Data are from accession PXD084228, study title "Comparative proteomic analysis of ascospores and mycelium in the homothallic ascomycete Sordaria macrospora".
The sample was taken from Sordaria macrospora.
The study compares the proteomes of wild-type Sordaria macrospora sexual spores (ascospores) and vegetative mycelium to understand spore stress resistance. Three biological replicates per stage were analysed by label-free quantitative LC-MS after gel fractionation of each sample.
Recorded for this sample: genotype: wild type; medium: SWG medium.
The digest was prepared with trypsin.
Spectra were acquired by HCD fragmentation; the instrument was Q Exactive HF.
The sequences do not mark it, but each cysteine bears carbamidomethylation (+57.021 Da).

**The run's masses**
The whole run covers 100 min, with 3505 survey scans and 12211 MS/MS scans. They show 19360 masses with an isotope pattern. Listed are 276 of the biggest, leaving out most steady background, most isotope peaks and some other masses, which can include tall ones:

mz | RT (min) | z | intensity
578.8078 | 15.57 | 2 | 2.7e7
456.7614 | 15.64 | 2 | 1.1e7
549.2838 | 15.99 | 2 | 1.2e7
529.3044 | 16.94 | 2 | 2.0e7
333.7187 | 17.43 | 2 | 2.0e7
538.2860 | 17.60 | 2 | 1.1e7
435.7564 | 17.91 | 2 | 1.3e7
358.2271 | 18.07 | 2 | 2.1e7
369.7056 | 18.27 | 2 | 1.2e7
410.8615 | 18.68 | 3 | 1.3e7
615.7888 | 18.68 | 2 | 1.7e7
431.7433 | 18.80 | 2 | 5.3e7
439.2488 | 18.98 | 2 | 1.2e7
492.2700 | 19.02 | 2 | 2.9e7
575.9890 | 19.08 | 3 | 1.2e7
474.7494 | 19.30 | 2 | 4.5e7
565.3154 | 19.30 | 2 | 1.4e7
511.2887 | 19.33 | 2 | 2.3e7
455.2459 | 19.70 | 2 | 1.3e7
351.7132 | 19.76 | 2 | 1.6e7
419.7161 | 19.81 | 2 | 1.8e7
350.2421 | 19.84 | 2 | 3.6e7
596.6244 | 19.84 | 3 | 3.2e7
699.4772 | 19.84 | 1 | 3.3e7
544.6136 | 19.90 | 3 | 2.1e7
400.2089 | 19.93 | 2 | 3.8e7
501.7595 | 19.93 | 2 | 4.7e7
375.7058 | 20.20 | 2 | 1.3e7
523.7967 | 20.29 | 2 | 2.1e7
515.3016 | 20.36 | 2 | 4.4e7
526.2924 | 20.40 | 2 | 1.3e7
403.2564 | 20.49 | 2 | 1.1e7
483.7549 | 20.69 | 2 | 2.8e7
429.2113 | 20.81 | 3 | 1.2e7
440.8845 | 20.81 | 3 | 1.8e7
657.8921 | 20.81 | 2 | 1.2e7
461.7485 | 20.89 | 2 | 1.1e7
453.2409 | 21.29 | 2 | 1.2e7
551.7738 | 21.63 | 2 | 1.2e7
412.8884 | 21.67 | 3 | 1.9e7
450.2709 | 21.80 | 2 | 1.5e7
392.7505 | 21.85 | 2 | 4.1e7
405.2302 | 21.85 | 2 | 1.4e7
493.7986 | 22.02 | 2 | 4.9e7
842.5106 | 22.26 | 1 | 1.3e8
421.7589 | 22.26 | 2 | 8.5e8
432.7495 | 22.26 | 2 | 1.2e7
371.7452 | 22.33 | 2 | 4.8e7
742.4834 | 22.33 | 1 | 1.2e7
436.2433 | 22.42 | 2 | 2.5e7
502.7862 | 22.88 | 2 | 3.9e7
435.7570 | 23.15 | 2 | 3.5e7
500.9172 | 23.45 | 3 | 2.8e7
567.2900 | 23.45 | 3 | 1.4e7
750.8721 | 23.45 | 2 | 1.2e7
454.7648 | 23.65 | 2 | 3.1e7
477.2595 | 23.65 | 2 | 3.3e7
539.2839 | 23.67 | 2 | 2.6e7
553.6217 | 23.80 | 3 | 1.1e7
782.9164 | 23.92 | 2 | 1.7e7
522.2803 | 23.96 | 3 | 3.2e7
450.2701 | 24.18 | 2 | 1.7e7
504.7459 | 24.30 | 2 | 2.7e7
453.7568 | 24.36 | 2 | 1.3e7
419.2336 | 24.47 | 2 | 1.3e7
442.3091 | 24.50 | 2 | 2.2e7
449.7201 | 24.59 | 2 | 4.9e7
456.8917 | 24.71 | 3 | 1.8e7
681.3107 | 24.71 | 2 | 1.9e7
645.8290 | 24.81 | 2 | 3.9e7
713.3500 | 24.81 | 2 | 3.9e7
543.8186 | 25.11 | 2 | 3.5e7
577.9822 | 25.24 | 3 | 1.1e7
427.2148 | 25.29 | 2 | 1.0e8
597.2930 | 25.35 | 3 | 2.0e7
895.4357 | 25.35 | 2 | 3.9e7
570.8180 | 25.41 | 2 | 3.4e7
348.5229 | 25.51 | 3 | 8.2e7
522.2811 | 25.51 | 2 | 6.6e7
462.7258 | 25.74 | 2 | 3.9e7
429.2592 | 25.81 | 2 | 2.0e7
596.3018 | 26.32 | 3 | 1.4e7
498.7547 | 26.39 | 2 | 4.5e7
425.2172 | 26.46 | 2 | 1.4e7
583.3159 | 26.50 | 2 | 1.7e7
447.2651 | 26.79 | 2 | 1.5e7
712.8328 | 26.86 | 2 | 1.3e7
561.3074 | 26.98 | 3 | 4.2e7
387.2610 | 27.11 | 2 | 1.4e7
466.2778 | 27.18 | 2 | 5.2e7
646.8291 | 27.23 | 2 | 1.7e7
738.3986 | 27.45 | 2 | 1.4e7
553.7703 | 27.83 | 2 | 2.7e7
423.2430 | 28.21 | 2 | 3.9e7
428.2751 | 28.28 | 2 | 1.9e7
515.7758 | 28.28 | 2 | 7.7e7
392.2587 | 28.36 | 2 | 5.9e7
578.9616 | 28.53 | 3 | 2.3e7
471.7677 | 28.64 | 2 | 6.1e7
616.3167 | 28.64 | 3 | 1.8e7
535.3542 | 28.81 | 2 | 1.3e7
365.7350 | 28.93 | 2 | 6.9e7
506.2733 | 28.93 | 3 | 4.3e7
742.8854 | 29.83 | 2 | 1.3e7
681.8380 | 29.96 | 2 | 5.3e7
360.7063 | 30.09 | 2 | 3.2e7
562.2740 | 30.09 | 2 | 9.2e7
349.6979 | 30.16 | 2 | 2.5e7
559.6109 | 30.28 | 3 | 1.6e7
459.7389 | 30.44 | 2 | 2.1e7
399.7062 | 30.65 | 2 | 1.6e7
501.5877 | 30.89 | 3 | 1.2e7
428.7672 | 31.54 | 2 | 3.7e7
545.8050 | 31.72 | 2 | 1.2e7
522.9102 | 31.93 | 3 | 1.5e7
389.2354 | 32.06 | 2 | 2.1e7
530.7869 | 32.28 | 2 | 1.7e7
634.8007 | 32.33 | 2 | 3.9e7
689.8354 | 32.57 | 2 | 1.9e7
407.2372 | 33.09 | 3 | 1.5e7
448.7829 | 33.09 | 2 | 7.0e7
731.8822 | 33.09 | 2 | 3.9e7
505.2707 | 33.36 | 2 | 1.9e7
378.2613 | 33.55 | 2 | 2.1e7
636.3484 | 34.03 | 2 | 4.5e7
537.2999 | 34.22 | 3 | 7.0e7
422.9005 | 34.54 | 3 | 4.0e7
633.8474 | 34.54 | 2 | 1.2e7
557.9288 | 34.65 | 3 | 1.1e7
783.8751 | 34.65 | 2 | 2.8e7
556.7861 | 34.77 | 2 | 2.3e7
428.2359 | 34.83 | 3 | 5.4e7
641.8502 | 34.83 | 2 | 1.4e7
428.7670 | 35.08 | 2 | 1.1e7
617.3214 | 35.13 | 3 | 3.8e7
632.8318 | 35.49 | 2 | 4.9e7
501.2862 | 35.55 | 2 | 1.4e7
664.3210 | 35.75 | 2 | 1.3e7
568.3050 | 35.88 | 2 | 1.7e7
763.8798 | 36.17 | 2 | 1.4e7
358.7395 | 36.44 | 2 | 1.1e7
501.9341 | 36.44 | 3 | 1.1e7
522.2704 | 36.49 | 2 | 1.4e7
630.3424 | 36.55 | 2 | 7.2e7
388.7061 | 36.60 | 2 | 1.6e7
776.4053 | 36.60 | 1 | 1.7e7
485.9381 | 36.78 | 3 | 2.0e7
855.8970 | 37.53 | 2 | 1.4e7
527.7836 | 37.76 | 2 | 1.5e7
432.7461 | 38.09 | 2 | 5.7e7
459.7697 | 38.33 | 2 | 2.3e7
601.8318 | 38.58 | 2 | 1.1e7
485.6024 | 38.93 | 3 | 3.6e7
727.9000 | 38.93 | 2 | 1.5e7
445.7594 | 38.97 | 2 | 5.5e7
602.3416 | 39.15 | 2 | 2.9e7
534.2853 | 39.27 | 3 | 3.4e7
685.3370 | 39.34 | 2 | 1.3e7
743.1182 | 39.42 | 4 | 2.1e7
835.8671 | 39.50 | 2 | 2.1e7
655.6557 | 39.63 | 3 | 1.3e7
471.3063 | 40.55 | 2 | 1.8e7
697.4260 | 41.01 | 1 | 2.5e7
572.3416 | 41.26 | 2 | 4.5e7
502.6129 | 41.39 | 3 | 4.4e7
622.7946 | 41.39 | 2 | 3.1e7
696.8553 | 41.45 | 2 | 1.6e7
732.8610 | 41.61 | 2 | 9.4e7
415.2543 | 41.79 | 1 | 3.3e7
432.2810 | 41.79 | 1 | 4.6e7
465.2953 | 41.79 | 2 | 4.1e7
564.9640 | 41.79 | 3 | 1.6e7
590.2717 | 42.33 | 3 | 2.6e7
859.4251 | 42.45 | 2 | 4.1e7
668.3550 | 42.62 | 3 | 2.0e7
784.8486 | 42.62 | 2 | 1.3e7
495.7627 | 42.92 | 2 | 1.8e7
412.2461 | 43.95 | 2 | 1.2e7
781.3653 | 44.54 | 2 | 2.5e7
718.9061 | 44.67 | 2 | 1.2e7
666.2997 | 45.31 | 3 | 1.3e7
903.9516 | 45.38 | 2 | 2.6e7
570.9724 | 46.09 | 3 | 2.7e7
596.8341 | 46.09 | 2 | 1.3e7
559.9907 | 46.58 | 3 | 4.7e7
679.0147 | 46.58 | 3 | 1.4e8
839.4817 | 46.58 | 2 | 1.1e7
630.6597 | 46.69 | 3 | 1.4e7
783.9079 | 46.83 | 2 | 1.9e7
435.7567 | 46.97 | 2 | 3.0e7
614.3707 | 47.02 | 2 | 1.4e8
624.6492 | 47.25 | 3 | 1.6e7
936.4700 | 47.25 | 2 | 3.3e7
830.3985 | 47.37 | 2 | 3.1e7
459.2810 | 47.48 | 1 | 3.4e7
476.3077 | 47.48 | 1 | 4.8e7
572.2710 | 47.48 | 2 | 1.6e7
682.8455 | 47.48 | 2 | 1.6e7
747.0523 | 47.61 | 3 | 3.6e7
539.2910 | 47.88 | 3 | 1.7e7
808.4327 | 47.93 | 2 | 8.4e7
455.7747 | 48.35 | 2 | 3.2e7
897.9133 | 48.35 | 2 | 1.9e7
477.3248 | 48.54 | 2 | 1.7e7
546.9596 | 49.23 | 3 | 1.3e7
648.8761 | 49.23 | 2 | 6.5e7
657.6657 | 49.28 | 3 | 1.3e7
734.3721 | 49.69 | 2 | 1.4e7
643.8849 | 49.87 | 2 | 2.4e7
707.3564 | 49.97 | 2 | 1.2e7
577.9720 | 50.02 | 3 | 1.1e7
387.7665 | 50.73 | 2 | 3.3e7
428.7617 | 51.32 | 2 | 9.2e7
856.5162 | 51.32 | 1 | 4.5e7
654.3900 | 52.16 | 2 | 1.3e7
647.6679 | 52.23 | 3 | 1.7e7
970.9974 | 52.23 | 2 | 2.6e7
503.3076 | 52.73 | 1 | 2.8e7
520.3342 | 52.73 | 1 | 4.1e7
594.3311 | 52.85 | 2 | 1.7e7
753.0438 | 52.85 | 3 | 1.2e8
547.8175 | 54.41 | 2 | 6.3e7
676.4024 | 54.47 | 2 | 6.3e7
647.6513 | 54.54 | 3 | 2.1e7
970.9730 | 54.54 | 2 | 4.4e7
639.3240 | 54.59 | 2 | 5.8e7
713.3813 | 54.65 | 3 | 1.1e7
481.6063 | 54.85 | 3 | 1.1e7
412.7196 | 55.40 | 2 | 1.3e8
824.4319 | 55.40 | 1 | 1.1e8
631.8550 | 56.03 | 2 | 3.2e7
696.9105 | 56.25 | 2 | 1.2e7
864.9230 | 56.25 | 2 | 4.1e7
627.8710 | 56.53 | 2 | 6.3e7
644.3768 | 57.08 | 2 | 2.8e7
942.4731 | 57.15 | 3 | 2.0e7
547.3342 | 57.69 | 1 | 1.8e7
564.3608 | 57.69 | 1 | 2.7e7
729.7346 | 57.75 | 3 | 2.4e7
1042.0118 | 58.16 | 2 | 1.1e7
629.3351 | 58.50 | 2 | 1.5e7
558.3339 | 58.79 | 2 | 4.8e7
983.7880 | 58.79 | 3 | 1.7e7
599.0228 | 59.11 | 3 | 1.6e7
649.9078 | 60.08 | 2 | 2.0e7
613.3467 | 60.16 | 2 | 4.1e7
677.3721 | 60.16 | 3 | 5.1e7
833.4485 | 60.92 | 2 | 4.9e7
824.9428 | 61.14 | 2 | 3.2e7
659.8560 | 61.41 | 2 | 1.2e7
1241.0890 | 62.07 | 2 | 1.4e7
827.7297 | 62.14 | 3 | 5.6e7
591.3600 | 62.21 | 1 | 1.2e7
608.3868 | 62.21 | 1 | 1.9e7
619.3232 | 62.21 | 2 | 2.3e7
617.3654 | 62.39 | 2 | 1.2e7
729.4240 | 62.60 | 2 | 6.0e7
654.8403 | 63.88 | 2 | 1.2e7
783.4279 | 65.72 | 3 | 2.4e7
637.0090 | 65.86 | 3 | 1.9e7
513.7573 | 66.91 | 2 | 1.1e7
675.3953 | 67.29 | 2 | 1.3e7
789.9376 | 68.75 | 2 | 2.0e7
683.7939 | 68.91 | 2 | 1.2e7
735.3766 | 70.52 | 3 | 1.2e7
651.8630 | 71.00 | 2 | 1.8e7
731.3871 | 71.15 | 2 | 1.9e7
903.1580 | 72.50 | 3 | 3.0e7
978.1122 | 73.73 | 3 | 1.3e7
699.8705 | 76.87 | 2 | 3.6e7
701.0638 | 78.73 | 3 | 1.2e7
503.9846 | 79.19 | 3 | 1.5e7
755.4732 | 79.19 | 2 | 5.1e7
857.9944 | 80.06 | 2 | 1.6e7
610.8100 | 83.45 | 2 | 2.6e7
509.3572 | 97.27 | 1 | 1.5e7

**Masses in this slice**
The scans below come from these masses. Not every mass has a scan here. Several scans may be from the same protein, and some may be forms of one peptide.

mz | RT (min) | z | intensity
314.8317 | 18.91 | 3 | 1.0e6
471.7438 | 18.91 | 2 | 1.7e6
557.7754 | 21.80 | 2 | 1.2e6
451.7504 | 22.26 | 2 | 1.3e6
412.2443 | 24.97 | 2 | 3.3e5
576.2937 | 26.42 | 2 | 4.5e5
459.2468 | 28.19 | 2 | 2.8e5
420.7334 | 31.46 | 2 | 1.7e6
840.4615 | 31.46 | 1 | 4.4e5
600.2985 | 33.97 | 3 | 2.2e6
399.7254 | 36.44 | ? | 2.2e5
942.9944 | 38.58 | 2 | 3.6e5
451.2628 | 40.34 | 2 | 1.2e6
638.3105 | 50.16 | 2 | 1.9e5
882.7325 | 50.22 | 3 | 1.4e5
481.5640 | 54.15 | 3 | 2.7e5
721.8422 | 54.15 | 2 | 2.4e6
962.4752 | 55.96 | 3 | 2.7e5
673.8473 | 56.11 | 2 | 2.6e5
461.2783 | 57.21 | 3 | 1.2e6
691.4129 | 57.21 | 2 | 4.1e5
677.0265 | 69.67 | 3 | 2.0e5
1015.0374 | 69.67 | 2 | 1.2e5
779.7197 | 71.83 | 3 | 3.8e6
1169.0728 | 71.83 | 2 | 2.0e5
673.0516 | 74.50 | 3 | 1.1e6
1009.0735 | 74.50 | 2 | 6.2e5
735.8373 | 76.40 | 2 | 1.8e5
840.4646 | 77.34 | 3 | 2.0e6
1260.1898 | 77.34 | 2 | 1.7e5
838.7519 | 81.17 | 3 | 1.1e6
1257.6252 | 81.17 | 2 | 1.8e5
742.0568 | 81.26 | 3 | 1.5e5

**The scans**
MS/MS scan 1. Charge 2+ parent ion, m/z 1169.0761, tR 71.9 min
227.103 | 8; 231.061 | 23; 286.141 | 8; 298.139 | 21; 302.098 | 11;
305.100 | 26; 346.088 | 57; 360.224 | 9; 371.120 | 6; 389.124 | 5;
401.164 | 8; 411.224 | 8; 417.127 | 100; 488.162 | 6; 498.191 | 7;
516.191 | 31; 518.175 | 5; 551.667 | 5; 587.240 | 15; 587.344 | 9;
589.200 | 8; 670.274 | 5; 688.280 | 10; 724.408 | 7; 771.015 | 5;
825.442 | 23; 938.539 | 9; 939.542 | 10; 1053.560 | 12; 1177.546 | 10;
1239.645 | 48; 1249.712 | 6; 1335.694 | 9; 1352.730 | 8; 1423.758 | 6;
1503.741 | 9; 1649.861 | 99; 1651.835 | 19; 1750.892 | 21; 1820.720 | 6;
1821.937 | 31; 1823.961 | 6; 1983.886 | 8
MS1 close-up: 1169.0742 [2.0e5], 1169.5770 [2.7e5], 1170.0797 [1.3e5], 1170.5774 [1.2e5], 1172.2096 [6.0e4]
Ranked matches:
1. DDDAVATPEAIWDLTHNINVK (0.99)
Protein: Uncharacterized protein (SMACR_05988, A0A8S8ZXA1)
Fragment matches: 360.224 y3; 587.344 y5; 724.408 y6; 825.442 y7; 938.539 y8; 1053.560 y9; 1239.645 y10; 1352.730 y11; 1423.758 y12; 1649.861 y14; 1750.892 y15; 1821.937 y16; 231.061 b2; 346.088 b3; 417.127 b4; 516.191 b5; 587.240 b6; 688.280 b7; 1335.694 y11-NH3; 498.191 b5-H2O; 670.274 b7-H2O; 227.103 int(PE); 286.141 int(DAV); 298.139 int(PEA); 302.098 int(DDA); 401.164 int(DDAV); 411.224 int(PEAI); 939.542 y8 isotope

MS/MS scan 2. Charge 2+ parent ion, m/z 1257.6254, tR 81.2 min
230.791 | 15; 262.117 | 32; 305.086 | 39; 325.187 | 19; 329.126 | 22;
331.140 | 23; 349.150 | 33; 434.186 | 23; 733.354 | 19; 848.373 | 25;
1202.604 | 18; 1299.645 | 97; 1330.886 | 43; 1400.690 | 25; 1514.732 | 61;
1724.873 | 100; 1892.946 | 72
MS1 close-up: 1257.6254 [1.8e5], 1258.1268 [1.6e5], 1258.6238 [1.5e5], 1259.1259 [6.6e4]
Ranked matches:
1. FNSLCPAPLNTPLLQDWLGDDK (0.99)
Protein: Uncharacterized protein (SMACR_05988, A0A8S8ZXA1)
Fragment matches: 434.186 y4; 733.354 y6; 848.373 y7; 1202.604 y10; 1299.645 y11; 1400.690 y12; 1514.732 y13; 1724.873 y15; 1892.946 y17; 262.117 b2; 349.150 b3; 331.140 b3-H2O; 325.187 int(PLN); 329.126 int(CPA)

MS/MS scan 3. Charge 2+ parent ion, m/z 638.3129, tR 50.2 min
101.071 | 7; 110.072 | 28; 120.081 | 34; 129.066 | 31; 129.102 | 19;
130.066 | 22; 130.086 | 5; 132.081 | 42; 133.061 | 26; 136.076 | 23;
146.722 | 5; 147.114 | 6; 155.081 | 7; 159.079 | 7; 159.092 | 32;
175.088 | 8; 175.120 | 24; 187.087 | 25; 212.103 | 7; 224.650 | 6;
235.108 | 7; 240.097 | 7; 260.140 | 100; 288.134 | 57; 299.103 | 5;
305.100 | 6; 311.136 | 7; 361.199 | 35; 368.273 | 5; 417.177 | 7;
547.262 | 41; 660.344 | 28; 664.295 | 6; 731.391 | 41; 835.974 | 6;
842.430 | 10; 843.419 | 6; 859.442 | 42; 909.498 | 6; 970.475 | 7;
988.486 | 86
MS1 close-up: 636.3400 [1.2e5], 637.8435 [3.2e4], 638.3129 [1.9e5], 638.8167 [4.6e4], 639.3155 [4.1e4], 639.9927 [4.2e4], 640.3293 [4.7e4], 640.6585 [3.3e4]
Ranked matches:
1. TWEQALGEWR (0.99)
Protein: Caffeine-induced death protein Cid2 (SMACR_03027, A0A8S8ZV24)
Fragment matches: 175.120 y1; 361.199 y2; 547.262 y4; 660.344 y5; 731.391 y6; 859.442 y7; 988.486 y8; 288.134 b2; 417.177 b3; 970.475 y8-H2O; 260.140 a2; 101.071 Imm-Q; 159.092 Imm-W

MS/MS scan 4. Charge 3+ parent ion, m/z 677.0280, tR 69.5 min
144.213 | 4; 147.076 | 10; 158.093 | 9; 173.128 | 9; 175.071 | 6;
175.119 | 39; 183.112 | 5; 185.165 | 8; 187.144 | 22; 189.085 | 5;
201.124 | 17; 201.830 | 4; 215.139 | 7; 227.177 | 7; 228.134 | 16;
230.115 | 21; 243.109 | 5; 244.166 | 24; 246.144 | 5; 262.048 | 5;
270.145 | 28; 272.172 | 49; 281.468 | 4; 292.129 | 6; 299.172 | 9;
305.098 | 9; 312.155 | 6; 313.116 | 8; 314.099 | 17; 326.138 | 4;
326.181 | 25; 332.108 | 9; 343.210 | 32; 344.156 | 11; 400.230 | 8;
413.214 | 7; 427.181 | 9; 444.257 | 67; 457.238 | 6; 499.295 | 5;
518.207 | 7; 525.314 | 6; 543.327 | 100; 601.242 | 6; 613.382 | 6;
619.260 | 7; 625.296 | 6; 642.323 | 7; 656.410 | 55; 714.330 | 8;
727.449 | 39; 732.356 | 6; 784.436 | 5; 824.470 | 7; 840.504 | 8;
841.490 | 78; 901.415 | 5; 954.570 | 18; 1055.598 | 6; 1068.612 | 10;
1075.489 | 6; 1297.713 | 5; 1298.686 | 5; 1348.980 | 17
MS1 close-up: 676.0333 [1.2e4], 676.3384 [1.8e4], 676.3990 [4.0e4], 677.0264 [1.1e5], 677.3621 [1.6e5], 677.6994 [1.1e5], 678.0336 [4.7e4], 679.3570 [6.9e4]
Ranked matches:
1. SSIDDTITQNLNALVTPAR (0.99)
Protein: Caffeine-induced death protein Cid2 (SMACR_03027, A0A8S8ZV24)
Fragment matches: 175.119 y1; 343.210 y3; 444.257 y4; 543.327 y5; 656.410 y6; 727.449 y7; 841.490 y8; 954.570 y9; 1068.612 y10; 1297.713 y12; 175.071 b2; 518.207 b5; 619.260 b6; 1075.489 b10; 158.093 y1-NH3; 326.181 y3-NH3; 525.314 y5-H2O; 824.470 y8-NH3; 270.145 b3-H2O; 601.242 b6-H2O; 714.330 b7-H2O; 147.076 a2; 173.128 int(SI-CO); 183.112 int(SI-H2O); 187.144 int(TI-CO); 201.124 int(SI); 215.139 int(TI); 228.134 int(NL); 230.115 int(TQ); 243.109 int(QN); 299.172 int(LNA); 314.099 int(DDT-H2O); 332.108 int(DDT); 344.156 int(TQN); 413.214 int(NLNA); 457.238 int(ITQN)

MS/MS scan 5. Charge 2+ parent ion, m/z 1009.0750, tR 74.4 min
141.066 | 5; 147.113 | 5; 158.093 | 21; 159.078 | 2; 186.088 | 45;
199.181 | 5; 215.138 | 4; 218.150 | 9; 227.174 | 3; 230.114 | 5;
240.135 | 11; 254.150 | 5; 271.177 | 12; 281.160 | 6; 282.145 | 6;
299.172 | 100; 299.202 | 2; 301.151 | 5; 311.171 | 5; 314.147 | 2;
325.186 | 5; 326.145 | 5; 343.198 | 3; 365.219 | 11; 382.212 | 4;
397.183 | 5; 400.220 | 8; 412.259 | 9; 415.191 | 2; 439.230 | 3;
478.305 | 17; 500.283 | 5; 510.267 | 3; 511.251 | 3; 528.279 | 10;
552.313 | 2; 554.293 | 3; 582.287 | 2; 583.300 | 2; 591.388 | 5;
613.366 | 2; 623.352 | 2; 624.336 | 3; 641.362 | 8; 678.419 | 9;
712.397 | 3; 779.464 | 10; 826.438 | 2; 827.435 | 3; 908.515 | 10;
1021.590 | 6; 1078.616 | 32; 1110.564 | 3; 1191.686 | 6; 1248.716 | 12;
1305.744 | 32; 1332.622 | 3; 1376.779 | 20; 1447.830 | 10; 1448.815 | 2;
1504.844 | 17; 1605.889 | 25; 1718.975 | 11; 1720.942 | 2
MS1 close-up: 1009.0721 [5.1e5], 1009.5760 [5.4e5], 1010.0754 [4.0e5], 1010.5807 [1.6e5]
Ranked matches:
1. NAIITGAAGGIGLETSILFAK (0.99)
Protein: Uncharacterized protein (SMACR_05988, A0A8S8ZXA1)
Fragment matches: 147.113 y1; 218.150 y2; 365.219 y3; 478.305 y4; 591.388 y5; 678.419 y6; 779.464 y7; 908.515 y8; 1021.590 y9; 1078.616 y10; 1191.686 y11; 1248.716 y12; 1305.744 y13; 1376.779 y14; 1447.830 y15; 1504.844 y16; 1605.889 y17; 1718.975 y18; 186.088 b2; 299.172 b3; 412.259 b4; 641.362 b7; 712.397 b8; 826.438 b10; 281.160 b3-H2O; 282.145 b3-NH3; 552.313 b6-H2O; 623.352 b7-H2O; 624.336 b7-NH3; 158.093 a2; 271.177 a3; 613.366 a7; 141.066 int(TG-H2O); 159.078 int(TG); 199.181 int(II-CO); 215.138 int(IT); 227.174 int(II); 230.114 int(TGA); 301.151 int(TGAA); 343.198 int(ITGA)

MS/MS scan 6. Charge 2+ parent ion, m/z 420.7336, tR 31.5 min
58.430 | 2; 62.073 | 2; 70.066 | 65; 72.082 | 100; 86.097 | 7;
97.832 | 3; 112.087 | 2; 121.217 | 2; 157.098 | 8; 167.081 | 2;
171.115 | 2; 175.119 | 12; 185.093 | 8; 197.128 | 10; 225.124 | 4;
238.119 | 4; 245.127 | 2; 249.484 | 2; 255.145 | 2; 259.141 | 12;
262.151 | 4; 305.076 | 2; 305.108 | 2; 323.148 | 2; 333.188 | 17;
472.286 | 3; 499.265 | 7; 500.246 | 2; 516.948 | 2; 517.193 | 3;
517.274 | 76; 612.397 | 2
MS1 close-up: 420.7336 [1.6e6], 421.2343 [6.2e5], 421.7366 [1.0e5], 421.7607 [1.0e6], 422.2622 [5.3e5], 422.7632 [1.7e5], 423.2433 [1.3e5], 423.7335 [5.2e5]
Ranked matches:
1. [-17.0265]-QLVPSASR (0.98)
Protein: Uncharacterized protein (SMACR_05988, A0A8S8ZXA1)
Fragment matches: 175.119 y1; 262.151 y2; 333.188 y3; 517.274 y5; 259.141 y5++; 225.124 b2; 245.127 y2-NH3; 499.265 y5-H2O; 500.246 y5-NH3; 197.128 a2; 157.098 int(PS-CO); 167.081 int(PS-H2O); 185.093 int(PS); 70.066 Imm-P; 72.082 Imm-V; 86.097 Imm-L/I; 112.087 Imm-R-NH3

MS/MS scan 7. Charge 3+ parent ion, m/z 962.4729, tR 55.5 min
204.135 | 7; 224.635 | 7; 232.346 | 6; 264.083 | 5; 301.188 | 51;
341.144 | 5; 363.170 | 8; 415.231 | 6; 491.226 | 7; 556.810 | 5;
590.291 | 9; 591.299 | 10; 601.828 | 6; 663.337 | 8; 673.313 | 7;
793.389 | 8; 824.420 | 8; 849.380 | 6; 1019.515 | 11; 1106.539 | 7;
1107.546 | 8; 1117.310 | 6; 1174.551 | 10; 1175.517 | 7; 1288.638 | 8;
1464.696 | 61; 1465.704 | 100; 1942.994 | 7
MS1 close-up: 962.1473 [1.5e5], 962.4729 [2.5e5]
Ranked matches:
1. MDEALLHSETGAGDLESIWRGIQAER picked at isotope +1 (0.60)
Protein: Peroxisomal targeting signal receptor (SMACR_00490, A0A8S8ZX72), if the peptide is right
Fragment matches: 415.231 y7++; 673.313 b6; 1106.539 b20++

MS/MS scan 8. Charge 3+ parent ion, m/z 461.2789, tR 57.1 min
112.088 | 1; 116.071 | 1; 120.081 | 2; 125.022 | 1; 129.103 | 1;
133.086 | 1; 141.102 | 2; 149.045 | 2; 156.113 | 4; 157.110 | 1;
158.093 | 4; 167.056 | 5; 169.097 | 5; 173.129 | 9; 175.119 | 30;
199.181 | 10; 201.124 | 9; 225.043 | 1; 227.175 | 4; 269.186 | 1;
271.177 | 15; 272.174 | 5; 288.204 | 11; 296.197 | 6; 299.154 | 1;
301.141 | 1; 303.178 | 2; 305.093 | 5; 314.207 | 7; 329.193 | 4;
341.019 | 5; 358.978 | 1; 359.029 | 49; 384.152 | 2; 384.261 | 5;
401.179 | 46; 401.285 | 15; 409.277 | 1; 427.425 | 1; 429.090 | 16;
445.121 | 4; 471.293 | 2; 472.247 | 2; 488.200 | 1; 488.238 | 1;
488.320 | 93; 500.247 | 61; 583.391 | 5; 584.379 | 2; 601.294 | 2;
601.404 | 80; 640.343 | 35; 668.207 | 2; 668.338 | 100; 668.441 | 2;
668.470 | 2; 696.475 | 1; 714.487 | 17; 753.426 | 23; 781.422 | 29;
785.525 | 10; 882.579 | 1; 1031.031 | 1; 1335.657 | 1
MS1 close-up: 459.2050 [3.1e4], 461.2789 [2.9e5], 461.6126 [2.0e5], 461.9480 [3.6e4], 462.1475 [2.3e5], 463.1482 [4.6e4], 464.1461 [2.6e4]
Ranked matches:
1. REDVPAILSLIR (0.99)
Protein: N-acetyltransferase domain-containing protein (SMACR_07295, A0A8S8ZPX4)
Fragment matches: 175.119 y1; 288.204 y2; 401.285 y3; 488.320 y4; 601.404 y5; 714.487 y6; 785.525 y7; 882.579 y8; 401.179 b3; 500.247 b4; 299.154 b5++; 668.338 b6; 781.422 b7; 157.110 y1-H2O; 158.093 y1-NH3; 271.177 y2-NH3; 384.261 y3-NH3; 471.293 y4-NH3; 583.391 y5-H2O; 584.379 y5-NH3; 696.475 y6-H2O; 384.152 b3-NH3; 640.343 a6; 753.426 a7; 141.102 int(PA-CO); 169.097 int(PA); 173.129 int(LS-CO); 199.181 int(IL-CO); 201.124 int(LS); 227.175 int(IL); 296.197 int(ILS-H2O); 314.207 int(ILS); 112.088 Imm-R-NH3

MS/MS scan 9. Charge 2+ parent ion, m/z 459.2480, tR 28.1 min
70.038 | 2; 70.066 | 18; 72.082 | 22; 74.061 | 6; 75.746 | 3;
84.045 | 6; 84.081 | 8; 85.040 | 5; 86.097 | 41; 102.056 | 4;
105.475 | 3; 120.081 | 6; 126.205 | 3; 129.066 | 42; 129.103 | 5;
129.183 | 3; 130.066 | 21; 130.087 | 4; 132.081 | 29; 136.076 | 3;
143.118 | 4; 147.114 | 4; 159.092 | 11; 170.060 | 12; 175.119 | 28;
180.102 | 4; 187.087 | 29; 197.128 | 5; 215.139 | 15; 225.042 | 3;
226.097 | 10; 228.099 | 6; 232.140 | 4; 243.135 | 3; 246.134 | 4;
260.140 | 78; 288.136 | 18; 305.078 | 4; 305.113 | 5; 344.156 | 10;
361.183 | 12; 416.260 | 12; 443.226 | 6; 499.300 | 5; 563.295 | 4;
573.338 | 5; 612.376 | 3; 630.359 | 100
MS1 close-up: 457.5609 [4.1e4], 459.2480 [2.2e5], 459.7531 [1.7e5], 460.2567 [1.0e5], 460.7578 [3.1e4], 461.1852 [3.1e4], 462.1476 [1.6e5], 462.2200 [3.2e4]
Ranked matches:
1. TWGIVGER (0.60)
Protein: Caffeine-induced death protein Cid2 (SMACR_03027, A0A8S8ZV24), if the peptide is right
Fragment matches: 175.119 y1; 361.183 y3; 573.338 y5; 630.359 y6; 288.136 b2; 344.156 y3-NH3; 443.226 y4-NH3; 74.061 a1; 260.140 a2; 72.082 Imm-V; 84.045 Imm-E-H2O; 86.097 Imm-L/I; 102.056 Imm-E; 159.092 Imm-W

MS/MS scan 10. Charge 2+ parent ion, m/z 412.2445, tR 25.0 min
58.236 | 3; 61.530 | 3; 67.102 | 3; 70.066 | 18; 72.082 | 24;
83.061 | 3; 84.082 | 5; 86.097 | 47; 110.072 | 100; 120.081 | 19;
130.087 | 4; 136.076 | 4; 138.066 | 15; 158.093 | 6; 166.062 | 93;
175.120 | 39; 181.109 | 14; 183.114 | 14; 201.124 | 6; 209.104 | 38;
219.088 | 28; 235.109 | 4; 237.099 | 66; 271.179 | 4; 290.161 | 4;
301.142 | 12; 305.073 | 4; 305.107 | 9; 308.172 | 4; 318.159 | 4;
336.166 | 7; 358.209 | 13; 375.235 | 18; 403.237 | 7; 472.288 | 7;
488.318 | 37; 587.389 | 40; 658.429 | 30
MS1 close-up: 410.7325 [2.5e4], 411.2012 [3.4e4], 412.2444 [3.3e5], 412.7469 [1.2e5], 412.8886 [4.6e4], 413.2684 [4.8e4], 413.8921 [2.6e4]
Ranked matches:
1. [+27.9949]-HAVLSLR (0.90)
Protein: Uncharacterized protein (SMACR_05988, A0A8S8ZXA1)
Fragment matches: 175.120 y1; 375.235 y3; 488.318 y4; 587.389 y5; 658.429 y6; 166.062 b1; 237.099 b2; 336.166 b3; 158.093 y1-NH3; 271.179 y2-NH3; 358.209 y3-NH3; 219.088 b2-H2O; 318.159 b3-H2O; 138.066 a1; 209.104 a2; 308.172 a3; 403.237 precursor-H2O++; 183.114 int(LS-H2O); 201.124 int(LS); 72.082 Imm-V; 86.097 Imm-L/I; 110.072 Imm-H

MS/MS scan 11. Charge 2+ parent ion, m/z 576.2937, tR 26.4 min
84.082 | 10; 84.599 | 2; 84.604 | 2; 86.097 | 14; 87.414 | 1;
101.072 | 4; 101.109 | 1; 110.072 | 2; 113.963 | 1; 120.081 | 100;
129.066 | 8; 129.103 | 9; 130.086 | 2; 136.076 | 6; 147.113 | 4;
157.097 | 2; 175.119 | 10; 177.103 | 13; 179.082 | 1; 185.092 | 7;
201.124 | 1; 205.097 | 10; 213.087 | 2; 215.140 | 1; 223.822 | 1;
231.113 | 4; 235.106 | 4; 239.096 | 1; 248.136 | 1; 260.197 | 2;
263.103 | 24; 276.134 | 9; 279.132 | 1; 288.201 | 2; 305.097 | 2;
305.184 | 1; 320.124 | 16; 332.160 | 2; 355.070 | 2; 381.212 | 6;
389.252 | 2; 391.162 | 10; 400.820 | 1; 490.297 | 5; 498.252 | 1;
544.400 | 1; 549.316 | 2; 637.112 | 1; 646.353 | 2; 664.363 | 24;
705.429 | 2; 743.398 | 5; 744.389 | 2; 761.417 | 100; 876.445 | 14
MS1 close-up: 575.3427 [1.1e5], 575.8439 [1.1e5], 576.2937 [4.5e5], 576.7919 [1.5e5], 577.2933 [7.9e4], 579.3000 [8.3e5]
Ranked matches:
1. AGFDPSSTTLR (0.90)
Protein: Caffeine-induced death protein Cid2 (SMACR_03027, A0A8S8ZV24)
Fragment matches: 175.119 y1; 288.201 y2; 389.252 y3; 490.297 y4; 664.363 y6; 761.417 y7; 381.212 y7++; 876.445 y8; 129.066 b2; 276.134 b3; 391.162 b4; 646.353 y6-H2O; 744.389 y7-NH3; 101.072 a2; 157.097 int(PS-CO); 177.103 int(GF-CO); 185.092 int(PS); 205.097 int(GF); 213.087 int(DP); 215.140 int(TL); 235.106 int(FD-CO); 263.103 int(FD); 320.124 int(GFD); 86.097 Imm-L/I; 120.081 Imm-F

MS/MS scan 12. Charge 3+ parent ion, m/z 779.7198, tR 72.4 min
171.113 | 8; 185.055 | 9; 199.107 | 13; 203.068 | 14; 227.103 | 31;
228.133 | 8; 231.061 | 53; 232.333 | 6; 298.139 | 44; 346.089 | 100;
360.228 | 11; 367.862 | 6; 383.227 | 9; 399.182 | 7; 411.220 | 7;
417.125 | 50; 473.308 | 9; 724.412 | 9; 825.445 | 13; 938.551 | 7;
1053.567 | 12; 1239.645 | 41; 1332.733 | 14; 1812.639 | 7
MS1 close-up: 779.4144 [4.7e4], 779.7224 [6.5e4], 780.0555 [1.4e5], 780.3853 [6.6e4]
The same neutral mass as scan 1, in a different charge state. Shared peaks include that scan's b3, b4, y3, y6, y7, y8, y9 and y10.
Ranked matches:
1. DDDAVATPEAIWDLTHNINVK (0.99)
Protein: Uncharacterized protein (SMACR_05988, A0A8S8ZXA1)
Fragment matches: 360.228 y3; 473.308 y4; 724.412 y6; 825.445 y7; 938.551 y8; 1053.567 y9; 1239.645 y10; 231.061 b2; 346.089 b3; 417.125 b4; 203.068 a2; 171.113 int(AV); 199.107 int(TP); 227.103 int(PE); 228.133 int(NI); 298.139 int(PEA)

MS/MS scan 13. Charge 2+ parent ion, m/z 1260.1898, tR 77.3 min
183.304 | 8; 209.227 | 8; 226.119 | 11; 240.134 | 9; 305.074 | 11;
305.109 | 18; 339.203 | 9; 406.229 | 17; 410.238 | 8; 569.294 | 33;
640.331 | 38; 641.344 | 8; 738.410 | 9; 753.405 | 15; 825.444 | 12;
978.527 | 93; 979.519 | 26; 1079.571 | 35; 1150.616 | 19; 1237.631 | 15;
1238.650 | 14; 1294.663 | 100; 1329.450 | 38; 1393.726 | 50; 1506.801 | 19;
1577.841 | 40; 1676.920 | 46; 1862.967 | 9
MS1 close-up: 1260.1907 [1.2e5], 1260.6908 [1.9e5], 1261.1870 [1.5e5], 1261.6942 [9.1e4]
Ranked matches:
1. GSIINTASVVALVGSATPQLAYTASK (0.99)
Protein: Uncharacterized protein (SMACR_05988, A0A8S8ZXA1)
Fragment matches: 406.229 y4; 569.294 y5; 640.331 y6; 753.405 y7; 978.527 y9; 1079.571 y10; 1150.616 y11; 1237.631 y12; 1294.663 y13; 1393.726 y14; 1506.801 y15; 1577.841 y16; 1676.920 y17; 240.134 b3-H2O; 825.444 b9-H2O; 226.119 int(PQ); 339.203 int(PQL); 410.238 int(PQLA)

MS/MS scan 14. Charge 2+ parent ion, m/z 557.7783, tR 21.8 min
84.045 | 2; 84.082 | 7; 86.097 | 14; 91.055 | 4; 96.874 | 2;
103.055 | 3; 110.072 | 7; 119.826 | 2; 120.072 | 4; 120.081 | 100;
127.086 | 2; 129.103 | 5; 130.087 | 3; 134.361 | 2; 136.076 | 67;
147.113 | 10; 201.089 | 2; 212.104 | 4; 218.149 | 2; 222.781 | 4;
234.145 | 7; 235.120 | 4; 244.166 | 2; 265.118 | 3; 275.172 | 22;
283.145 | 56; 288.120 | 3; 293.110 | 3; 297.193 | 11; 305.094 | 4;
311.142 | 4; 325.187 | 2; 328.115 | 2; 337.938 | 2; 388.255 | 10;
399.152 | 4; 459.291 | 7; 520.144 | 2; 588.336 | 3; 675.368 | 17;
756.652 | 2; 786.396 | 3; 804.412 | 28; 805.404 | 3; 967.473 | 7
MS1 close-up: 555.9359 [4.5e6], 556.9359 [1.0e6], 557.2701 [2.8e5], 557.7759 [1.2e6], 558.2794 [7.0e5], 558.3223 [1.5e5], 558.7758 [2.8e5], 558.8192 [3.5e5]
Ranked matches:
1. FYESEAIGAK (0.99)
Protein: N-acetyltransferase domain-containing protein (SMACR_07295, A0A8S8ZPX4)
Fragment matches: 147.113 y1; 218.149 y2; 275.172 y3; 388.255 y4; 459.291 y5; 588.336 y6; 675.368 y7; 804.412 y8; 967.473 y9; 311.142 b2; 129.103 y1-H2O; 130.087 y1-NH3; 786.396 y8-H2O; 283.145 a2; 201.089 int(EA); 288.120 int(SEA); 84.045 Imm-E-H2O; 84.082 Imm-K-NH3; 86.097 Imm-L/I; 120.081 Imm-F; 136.076 Imm-Y

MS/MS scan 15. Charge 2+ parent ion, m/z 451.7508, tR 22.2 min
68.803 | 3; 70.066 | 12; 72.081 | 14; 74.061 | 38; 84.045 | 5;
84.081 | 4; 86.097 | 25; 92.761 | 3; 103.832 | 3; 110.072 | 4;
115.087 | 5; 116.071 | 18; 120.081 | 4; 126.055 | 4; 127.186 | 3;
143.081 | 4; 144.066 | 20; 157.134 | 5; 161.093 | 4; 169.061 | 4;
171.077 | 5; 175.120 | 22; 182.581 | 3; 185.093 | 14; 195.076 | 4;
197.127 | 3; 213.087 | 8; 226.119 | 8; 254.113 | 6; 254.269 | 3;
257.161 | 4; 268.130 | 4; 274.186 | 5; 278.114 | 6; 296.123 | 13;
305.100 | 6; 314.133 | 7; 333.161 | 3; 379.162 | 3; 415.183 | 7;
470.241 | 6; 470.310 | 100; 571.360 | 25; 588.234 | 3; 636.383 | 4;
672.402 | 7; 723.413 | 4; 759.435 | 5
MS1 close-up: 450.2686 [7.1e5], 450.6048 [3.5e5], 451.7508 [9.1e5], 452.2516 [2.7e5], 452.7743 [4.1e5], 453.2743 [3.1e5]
Ranked matches:
1. [+42.0106]-TSTTPVVR (0.99)
Protein: N-acetyltransferase domain-containing protein (SMACR_07295, A0A8S8ZPX4)
Fragment matches: 175.120 y1; 274.186 y2; 470.310 y4; 571.360 y5; 672.402 y6; 759.435 y7; 144.066 b1; 257.161 y2-NH3; 213.087 b2-H2O; 314.133 b3-H2O; 415.183 b4-H2O; 116.071 a1; 197.127 int(PV); 70.066 Imm-P; 72.081 Imm-V; 74.061 Imm-T

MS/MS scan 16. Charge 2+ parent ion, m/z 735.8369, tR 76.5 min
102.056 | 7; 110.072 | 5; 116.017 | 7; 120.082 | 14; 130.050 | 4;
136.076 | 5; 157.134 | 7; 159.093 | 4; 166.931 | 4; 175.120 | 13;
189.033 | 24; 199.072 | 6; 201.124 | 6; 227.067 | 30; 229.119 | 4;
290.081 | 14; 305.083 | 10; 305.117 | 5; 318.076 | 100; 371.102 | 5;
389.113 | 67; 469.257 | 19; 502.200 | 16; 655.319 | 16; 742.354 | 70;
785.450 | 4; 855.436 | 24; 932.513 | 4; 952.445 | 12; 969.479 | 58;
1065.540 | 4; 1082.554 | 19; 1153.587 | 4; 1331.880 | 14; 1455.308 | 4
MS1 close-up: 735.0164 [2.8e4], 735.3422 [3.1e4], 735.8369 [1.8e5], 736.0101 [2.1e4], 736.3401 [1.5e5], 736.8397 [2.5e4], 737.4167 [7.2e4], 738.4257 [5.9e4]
Ranked matches:
1. [+27.9949]-CEALNISGEFFR (0.90)
Protein: 60S ribosomal protein L16 (SMACR_03924, A0A8S9A469)
Fragment matches: 175.120 y1; 469.257 y3; 655.319 y5; 742.354 y6; 855.436 y7; 969.479 y8; 1082.554 y9; 1153.587 y10; 189.033 b1; 318.076 b2; 389.113 b3; 502.200 b4; 952.445 y8-NH3; 1065.540 y9-NH3; 371.102 b3-H2O; 290.081 a2; 201.124 int(IS); 102.056 Imm-E; 120.082 Imm-F

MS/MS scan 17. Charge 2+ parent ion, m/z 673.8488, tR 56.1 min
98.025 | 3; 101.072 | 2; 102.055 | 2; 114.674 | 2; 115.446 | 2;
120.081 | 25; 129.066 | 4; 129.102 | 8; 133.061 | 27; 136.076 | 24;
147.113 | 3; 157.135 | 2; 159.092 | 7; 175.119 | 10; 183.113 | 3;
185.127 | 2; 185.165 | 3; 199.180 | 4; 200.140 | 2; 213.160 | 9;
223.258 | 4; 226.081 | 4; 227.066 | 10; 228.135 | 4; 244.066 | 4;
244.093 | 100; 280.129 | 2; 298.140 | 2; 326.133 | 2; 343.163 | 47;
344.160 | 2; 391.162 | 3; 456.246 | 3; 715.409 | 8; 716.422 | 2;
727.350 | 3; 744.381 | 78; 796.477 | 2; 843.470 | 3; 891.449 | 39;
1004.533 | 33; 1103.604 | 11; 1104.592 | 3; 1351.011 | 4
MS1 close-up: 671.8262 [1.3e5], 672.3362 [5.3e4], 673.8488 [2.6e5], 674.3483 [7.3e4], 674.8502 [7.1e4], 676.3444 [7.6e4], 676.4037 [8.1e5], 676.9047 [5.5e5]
Ranked matches:
1. DQVLFPSWQAR (0.99)
Protein: Caffeine-induced death protein Cid2 (SMACR_03027, A0A8S8ZV24)
Fragment matches: 175.119 y1; 744.381 y6; 891.449 y7; 1004.533 y8; 1103.604 y9; 244.093 b2; 343.163 b3; 456.246 b4; 727.350 y6-NH3; 226.081 b2-H2O; 227.066 b2-NH3; 326.133 b3-NH3; 185.165 int(VL-CO); 200.140 int(QV-CO); 213.160 int(VL); 228.135 int(QV); 101.072 Imm-Q; 120.081 Imm-F; 159.092 Imm-W

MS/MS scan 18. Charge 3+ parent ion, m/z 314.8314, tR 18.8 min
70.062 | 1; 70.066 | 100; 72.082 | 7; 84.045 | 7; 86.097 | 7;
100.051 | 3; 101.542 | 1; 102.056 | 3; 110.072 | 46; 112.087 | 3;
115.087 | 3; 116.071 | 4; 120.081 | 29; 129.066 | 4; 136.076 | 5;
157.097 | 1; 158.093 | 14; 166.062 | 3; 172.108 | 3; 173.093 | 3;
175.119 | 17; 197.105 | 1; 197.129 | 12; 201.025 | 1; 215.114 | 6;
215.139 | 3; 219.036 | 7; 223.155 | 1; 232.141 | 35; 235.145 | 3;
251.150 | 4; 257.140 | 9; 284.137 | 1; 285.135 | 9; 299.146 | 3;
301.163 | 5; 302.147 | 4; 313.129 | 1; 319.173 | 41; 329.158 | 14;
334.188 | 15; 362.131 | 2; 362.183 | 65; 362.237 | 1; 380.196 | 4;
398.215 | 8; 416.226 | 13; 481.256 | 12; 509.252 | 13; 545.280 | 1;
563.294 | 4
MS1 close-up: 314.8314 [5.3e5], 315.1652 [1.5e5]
Ranked matches:
1. EIHFPSGR (0.99)
Protein: Uncharacterized protein (SMACR_05988, A0A8S8ZXA1)
Fragment matches: 175.119 y1; 232.141 y2; 319.173 y3; 416.226 y4; 563.294 y5; 380.196 b3; 158.093 y1-NH3; 215.114 y2-NH3; 301.163 y3-H2O; 302.147 y3-NH3; 398.215 y4-H2O; 545.280 y5-H2O; 362.183 b3-H2O; 509.252 b4-H2O; 102.056 a1; 215.139 a2; 223.155 int(IH-CO); 251.150 int(IH); 257.140 int(HF-CO); 285.135 int(HF); 70.066 Imm-P; 84.045 Imm-E-H2O; 86.097 Imm-L/I; 110.072 Imm-H; 112.087 Imm-R-NH3; 120.081 Imm-F

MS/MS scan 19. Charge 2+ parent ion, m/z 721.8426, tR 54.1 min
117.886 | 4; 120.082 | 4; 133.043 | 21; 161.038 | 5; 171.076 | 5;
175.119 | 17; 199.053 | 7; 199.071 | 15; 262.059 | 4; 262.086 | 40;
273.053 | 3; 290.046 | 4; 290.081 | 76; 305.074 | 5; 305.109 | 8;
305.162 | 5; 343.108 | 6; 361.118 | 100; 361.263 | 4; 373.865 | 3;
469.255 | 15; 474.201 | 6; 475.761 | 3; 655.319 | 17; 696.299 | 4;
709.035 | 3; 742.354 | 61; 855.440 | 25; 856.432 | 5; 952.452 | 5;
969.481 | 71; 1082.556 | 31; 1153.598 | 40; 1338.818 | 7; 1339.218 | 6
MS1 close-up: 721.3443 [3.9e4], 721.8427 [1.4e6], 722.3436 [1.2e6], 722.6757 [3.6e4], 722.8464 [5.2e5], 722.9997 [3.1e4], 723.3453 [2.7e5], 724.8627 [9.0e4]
Relative to scan 16, the neutral mass is about 27.99 Da lighter. Shared peaks include scan 16's y1, y3, y5, y6, y7, y8, y9 and y10. Moved by the same mass: scan 16's b2 to 290.081, b3 to 361.118, b4 to 474.201.
Ranked matches:
1. CEALNISGEFFR (0.99)
Protein: 60S ribosomal protein L16 (SMACR_03924, A0A8S9A469)
Fragment matches: 175.119 y1; 469.255 y3; 655.319 y5; 742.354 y6; 855.440 y7; 969.481 y8; 1082.556 y9; 1153.598 y10; 290.081 b2; 361.118 b3; 474.201 b4; 305.162 y2-NH3; 952.452 y8-NH3; 343.108 b3-H2O; 133.043 a1; 262.086 a2; 120.082 Imm-F

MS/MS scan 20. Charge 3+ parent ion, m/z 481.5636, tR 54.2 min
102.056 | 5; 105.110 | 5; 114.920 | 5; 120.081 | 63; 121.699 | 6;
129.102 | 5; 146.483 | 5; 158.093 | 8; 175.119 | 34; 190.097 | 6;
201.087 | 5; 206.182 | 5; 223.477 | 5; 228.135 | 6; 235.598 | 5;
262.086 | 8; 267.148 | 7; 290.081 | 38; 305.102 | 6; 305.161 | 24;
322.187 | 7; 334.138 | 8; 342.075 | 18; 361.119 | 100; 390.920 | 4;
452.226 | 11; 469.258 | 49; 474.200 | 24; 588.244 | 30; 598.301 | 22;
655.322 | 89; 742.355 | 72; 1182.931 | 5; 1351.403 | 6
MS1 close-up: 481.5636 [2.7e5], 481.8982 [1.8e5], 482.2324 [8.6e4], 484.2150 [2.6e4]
The same neutral mass as scan 19, at another charge and at about the same time. The peaks in common include scan 19's b2, b3, b4, y1, y3, y5 and y6.
Ranked matches:
1. CEALNISGEFFR (0.99)
Protein: 60S ribosomal protein L16 (SMACR_03924, A0A8S9A469)
Fragment matches: 175.119 y1; 322.187 y2; 469.258 y3; 598.301 y4; 655.322 y5; 742.355 y6; 290.081 b2; 361.119 b3; 474.200 b4; 588.244 b5; 158.093 y1-NH3; 305.161 y2-NH3; 452.226 y3-NH3; 262.086 a2; 201.087 int(EA); 228.135 int(LN); 334.138 int(GEF); 102.056 Imm-E; 120.081 Imm-F

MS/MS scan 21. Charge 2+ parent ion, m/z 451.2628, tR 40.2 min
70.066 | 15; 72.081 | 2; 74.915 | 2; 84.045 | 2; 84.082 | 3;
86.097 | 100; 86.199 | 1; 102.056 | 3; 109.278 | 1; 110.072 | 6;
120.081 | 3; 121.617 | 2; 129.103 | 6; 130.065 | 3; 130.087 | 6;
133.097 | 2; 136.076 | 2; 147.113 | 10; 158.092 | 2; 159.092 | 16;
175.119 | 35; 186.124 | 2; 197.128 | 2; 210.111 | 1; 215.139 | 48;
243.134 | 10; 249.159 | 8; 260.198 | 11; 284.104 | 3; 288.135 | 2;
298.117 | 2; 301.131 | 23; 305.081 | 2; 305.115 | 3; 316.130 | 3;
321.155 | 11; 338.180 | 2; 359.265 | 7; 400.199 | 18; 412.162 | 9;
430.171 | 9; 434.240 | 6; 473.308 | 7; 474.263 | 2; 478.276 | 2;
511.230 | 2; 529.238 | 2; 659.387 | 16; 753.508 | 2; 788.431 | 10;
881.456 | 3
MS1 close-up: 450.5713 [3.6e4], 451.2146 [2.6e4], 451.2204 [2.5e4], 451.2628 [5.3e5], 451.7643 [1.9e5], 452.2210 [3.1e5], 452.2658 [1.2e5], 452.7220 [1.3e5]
Ranked matches:
1. LEWNVLK (0.99)
Protein: N-acetyltransferase domain-containing protein (SMACR_07295, A0A8S8ZPX4)
Fragment matches: 147.113 y1; 260.198 y2; 359.265 y3; 473.308 y4; 659.387 y5; 788.431 y6; 243.134 b2; 129.103 y1-H2O; 130.087 y1-NH3; 215.139 a2; 288.135 int(EW-CO); 298.117 int(EW-H2O); 301.131 int(WN); 316.130 int(EW); 400.199 int(WNV); 412.162 int(EWN-H2O); 430.171 int(EWN); 529.238 int(EWNV); 72.081 Imm-V; 84.045 Imm-E-H2O; 84.082 Imm-K-NH3; 86.097 Imm-L/I; 102.056 Imm-E; 159.092 Imm-W

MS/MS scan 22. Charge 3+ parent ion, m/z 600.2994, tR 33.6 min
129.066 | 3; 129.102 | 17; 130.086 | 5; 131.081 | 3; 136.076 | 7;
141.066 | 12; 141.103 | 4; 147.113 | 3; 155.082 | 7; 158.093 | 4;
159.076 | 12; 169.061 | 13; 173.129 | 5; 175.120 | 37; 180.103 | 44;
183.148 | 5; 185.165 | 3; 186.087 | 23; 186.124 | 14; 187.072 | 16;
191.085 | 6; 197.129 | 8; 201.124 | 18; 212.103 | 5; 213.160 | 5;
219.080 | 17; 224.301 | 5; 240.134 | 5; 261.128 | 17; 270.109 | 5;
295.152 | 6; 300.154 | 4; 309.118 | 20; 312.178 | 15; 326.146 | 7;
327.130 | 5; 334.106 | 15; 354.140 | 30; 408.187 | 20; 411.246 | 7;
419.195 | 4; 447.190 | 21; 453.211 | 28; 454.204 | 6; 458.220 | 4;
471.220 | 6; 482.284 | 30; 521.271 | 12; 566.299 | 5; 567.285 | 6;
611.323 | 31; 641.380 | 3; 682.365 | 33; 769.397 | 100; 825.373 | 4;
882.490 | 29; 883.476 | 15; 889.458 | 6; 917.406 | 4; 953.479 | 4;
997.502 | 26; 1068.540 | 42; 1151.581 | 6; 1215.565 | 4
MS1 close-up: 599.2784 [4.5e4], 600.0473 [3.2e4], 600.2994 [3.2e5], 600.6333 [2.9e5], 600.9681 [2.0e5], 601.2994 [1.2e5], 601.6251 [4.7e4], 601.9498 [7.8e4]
Ranked matches:
1. EGANVLM[+15.9949]ADISAEAVHR (0.99)
Protein: Uncharacterized protein (SMACR_05988, A0A8S8ZXA1)
Fragment matches: 175.120 y1; 312.178 y2; 411.246 y3; 482.284 y4; 611.323 y5; 682.365 y6; 769.397 y7; 882.490 y8; 997.502 y9; 1068.540 y10; 187.072 b2; 471.220 b5; 917.406 b9; 158.093 y1-NH3; 295.152 y2-NH3; 1151.581 y11-CH4SO; 169.061 b2-H2O; 354.140 b4-H2O; 453.211 b5-H2O; 566.299 b6-H2O; 567.285 b6-NH3; 159.076 a2; 129.066 int(GA); 173.129 int(IS-CO); 185.165 int(VL-CO); 186.087 int(AN); 191.085 int(M[+15.9949]A-CO); 201.124 int(IS); 213.160 int(VL); 219.080 int(M[+15.9949]A); 261.128 int(LM[+15.9949]); 300.154 int(ADI); 334.106 int(M[+15.9949]AD); 447.190 int(LM[+15.9949]AD)

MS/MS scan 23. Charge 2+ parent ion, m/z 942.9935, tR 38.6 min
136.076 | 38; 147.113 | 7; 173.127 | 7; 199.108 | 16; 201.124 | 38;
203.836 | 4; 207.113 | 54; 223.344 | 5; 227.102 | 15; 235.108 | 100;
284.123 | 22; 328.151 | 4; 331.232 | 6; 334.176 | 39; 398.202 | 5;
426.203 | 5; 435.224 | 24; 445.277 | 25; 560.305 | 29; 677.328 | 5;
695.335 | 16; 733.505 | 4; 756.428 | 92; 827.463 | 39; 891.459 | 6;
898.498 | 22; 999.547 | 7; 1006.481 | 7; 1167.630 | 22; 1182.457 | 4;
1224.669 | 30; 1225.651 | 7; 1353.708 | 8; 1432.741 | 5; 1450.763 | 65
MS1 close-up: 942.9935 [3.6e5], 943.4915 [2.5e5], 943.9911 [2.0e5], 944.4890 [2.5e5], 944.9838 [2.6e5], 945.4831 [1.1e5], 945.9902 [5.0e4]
Ranked matches:
1. AYVTPEGPATAAPVN[+0.9840]NALK (0.95)
Protein: Uncharacterized protein (SMACR_05988, A0A8S8ZXA1)
Fragment matches: 147.113 y1; 331.232 y3; 445.277 y4; 560.305 y5; 756.428 y7; 827.463 y8; 898.498 y9; 999.547 y10; 1167.630 y12; 1224.669 y13; 1353.708 y14; 1450.763 y15; 235.108 b2; 334.176 b3; 435.224 b4; 1432.741 y15-H2O; 207.113 a2; 173.127 int(VT-CO); 199.108 int(TP); 201.124 int(VT); 227.102 int(PE); 284.123 int(PEG); 328.151 int(TPE); 136.076 Imm-Y

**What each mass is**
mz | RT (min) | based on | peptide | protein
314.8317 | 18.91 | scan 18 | EIHFPSGR | Uncharacterized protein (A0A8S8ZXA1)
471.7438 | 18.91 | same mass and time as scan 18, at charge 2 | EIHFPSGR | Uncharacterized protein (A0A8S8ZXA1)
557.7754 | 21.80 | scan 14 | FYESEAIGAK | N-acetyltransferase domain-containing protein (A0A8S8ZPX4)
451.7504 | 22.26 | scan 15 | [+42.0106]-TSTTPVVR | N-acetyltransferase domain-containing protein (A0A8S8ZPX4)
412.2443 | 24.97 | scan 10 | [+27.9949]-HAVLSLR | Uncharacterized protein (A0A8S8ZXA1)
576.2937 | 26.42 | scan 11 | AGFDPSSTTLR | Caffeine-induced death protein Cid2 (A0A8S8ZV24)
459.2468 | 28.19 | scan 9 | TWGIVGER (uncertain) | Caffeine-induced death protein Cid2 (A0A8S8ZV24), if the peptide is right
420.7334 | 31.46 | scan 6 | [-17.0265]-QLVPSASR | Uncharacterized protein (A0A8S8ZXA1)
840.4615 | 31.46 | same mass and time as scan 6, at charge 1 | [-17.0265]-QLVPSASR | Uncharacterized protein (A0A8S8ZXA1)
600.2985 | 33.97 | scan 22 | EGANVLM[+15.9949]ADISAEAVHR | Uncharacterized protein (A0A8S8ZXA1)
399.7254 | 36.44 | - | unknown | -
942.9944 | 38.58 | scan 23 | AYVTPEGPATAAPVN[+0.9840]NALK | Uncharacterized protein (A0A8S8ZXA1)
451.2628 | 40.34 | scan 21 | LEWNVLK | N-acetyltransferase domain-containing protein (A0A8S8ZPX4)
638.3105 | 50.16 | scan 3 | TWEQALGEWR | Caffeine-induced death protein Cid2 (A0A8S8ZV24)
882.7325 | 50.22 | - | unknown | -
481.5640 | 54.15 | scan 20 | CEALNISGEFFR | 60S ribosomal protein L16 (A0A8S9A469)
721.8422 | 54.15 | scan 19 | CEALNISGEFFR | 60S ribosomal protein L16 (A0A8S9A469)
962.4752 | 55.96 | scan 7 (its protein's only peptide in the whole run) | MDEALLHSETGAGDLESIWRGIQAER picked at isotope +1 (uncertain) | Peroxisomal targeting signal receptor (A0A8S8ZX72), if the peptide is right (rests on one peptide)
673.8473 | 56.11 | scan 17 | DQVLFPSWQAR | Caffeine-induced death protein Cid2 (A0A8S8ZV24)
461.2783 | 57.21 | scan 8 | REDVPAILSLIR | N-acetyltransferase domain-containing protein (A0A8S8ZPX4)
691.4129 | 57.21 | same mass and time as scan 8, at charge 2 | REDVPAILSLIR | N-acetyltransferase domain-containing protein (A0A8S8ZPX4)
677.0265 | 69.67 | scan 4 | SSIDDTITQNLNALVTPAR | Caffeine-induced death protein Cid2 (A0A8S8ZV24)
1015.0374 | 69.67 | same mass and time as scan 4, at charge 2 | SSIDDTITQNLNALVTPAR | Caffeine-induced death protein Cid2 (A0A8S8ZV24)
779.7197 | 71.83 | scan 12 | DDDAVATPEAIWDLTHNINVK | Uncharacterized protein (A0A8S8ZXA1)
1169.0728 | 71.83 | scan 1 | DDDAVATPEAIWDLTHNINVK | Uncharacterized protein (A0A8S8ZXA1)
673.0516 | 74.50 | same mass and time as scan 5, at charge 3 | NAIITGAAGGIGLETSILFAK | Uncharacterized protein (A0A8S8ZXA1)
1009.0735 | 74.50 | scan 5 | NAIITGAAGGIGLETSILFAK | Uncharacterized protein (A0A8S8ZXA1)
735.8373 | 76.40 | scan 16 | [+27.9949]-CEALNISGEFFR | 60S ribosomal protein L16 (A0A8S9A469)
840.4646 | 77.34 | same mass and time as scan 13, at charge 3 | GSIINTASVVALVGSATPQLAYTASK | Uncharacterized protein (A0A8S8ZXA1)
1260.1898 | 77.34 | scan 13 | GSIINTASVVALVGSATPQLAYTASK | Uncharacterized protein (A0A8S8ZXA1)
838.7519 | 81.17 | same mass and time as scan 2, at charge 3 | FNSLCPAPLNTPLLQDWLGDDK | Uncharacterized protein (A0A8S8ZXA1)
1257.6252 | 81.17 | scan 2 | FNSLCPAPLNTPLLQDWLGDDK | Uncharacterized protein (A0A8S8ZXA1)
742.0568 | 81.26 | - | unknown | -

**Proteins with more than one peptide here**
- Scans 1, 2, 5, 6, 10, 12, 13, 18, 22 and 23: 9 peptides of Uncharacterized protein (SMACR_05988, A0A8S8ZXA1). These scans cover residues 9-46, 53-60, 101-121, 129-135, 142-167, 188-209, 216-223 and 259-277 of its 282 residues.
- Scans 3, 4, 11 and 17: 4 peptides of Caffeine-induced death protein Cid2 (SMACR_03027, A0A8S8ZV24). These scans cover residues 33-62, 81-91 and 180-189 of its 197 residues. Scan 9 may belong here too.
- Scans 8, 14, 15 and 21: 4 peptides of N-acetyltransferase domain-containing protein (SMACR_07295, A0A8S8ZPX4). These scans cover residues 2-9, 13-24, 144-150 and 158-167 of its 190 residues.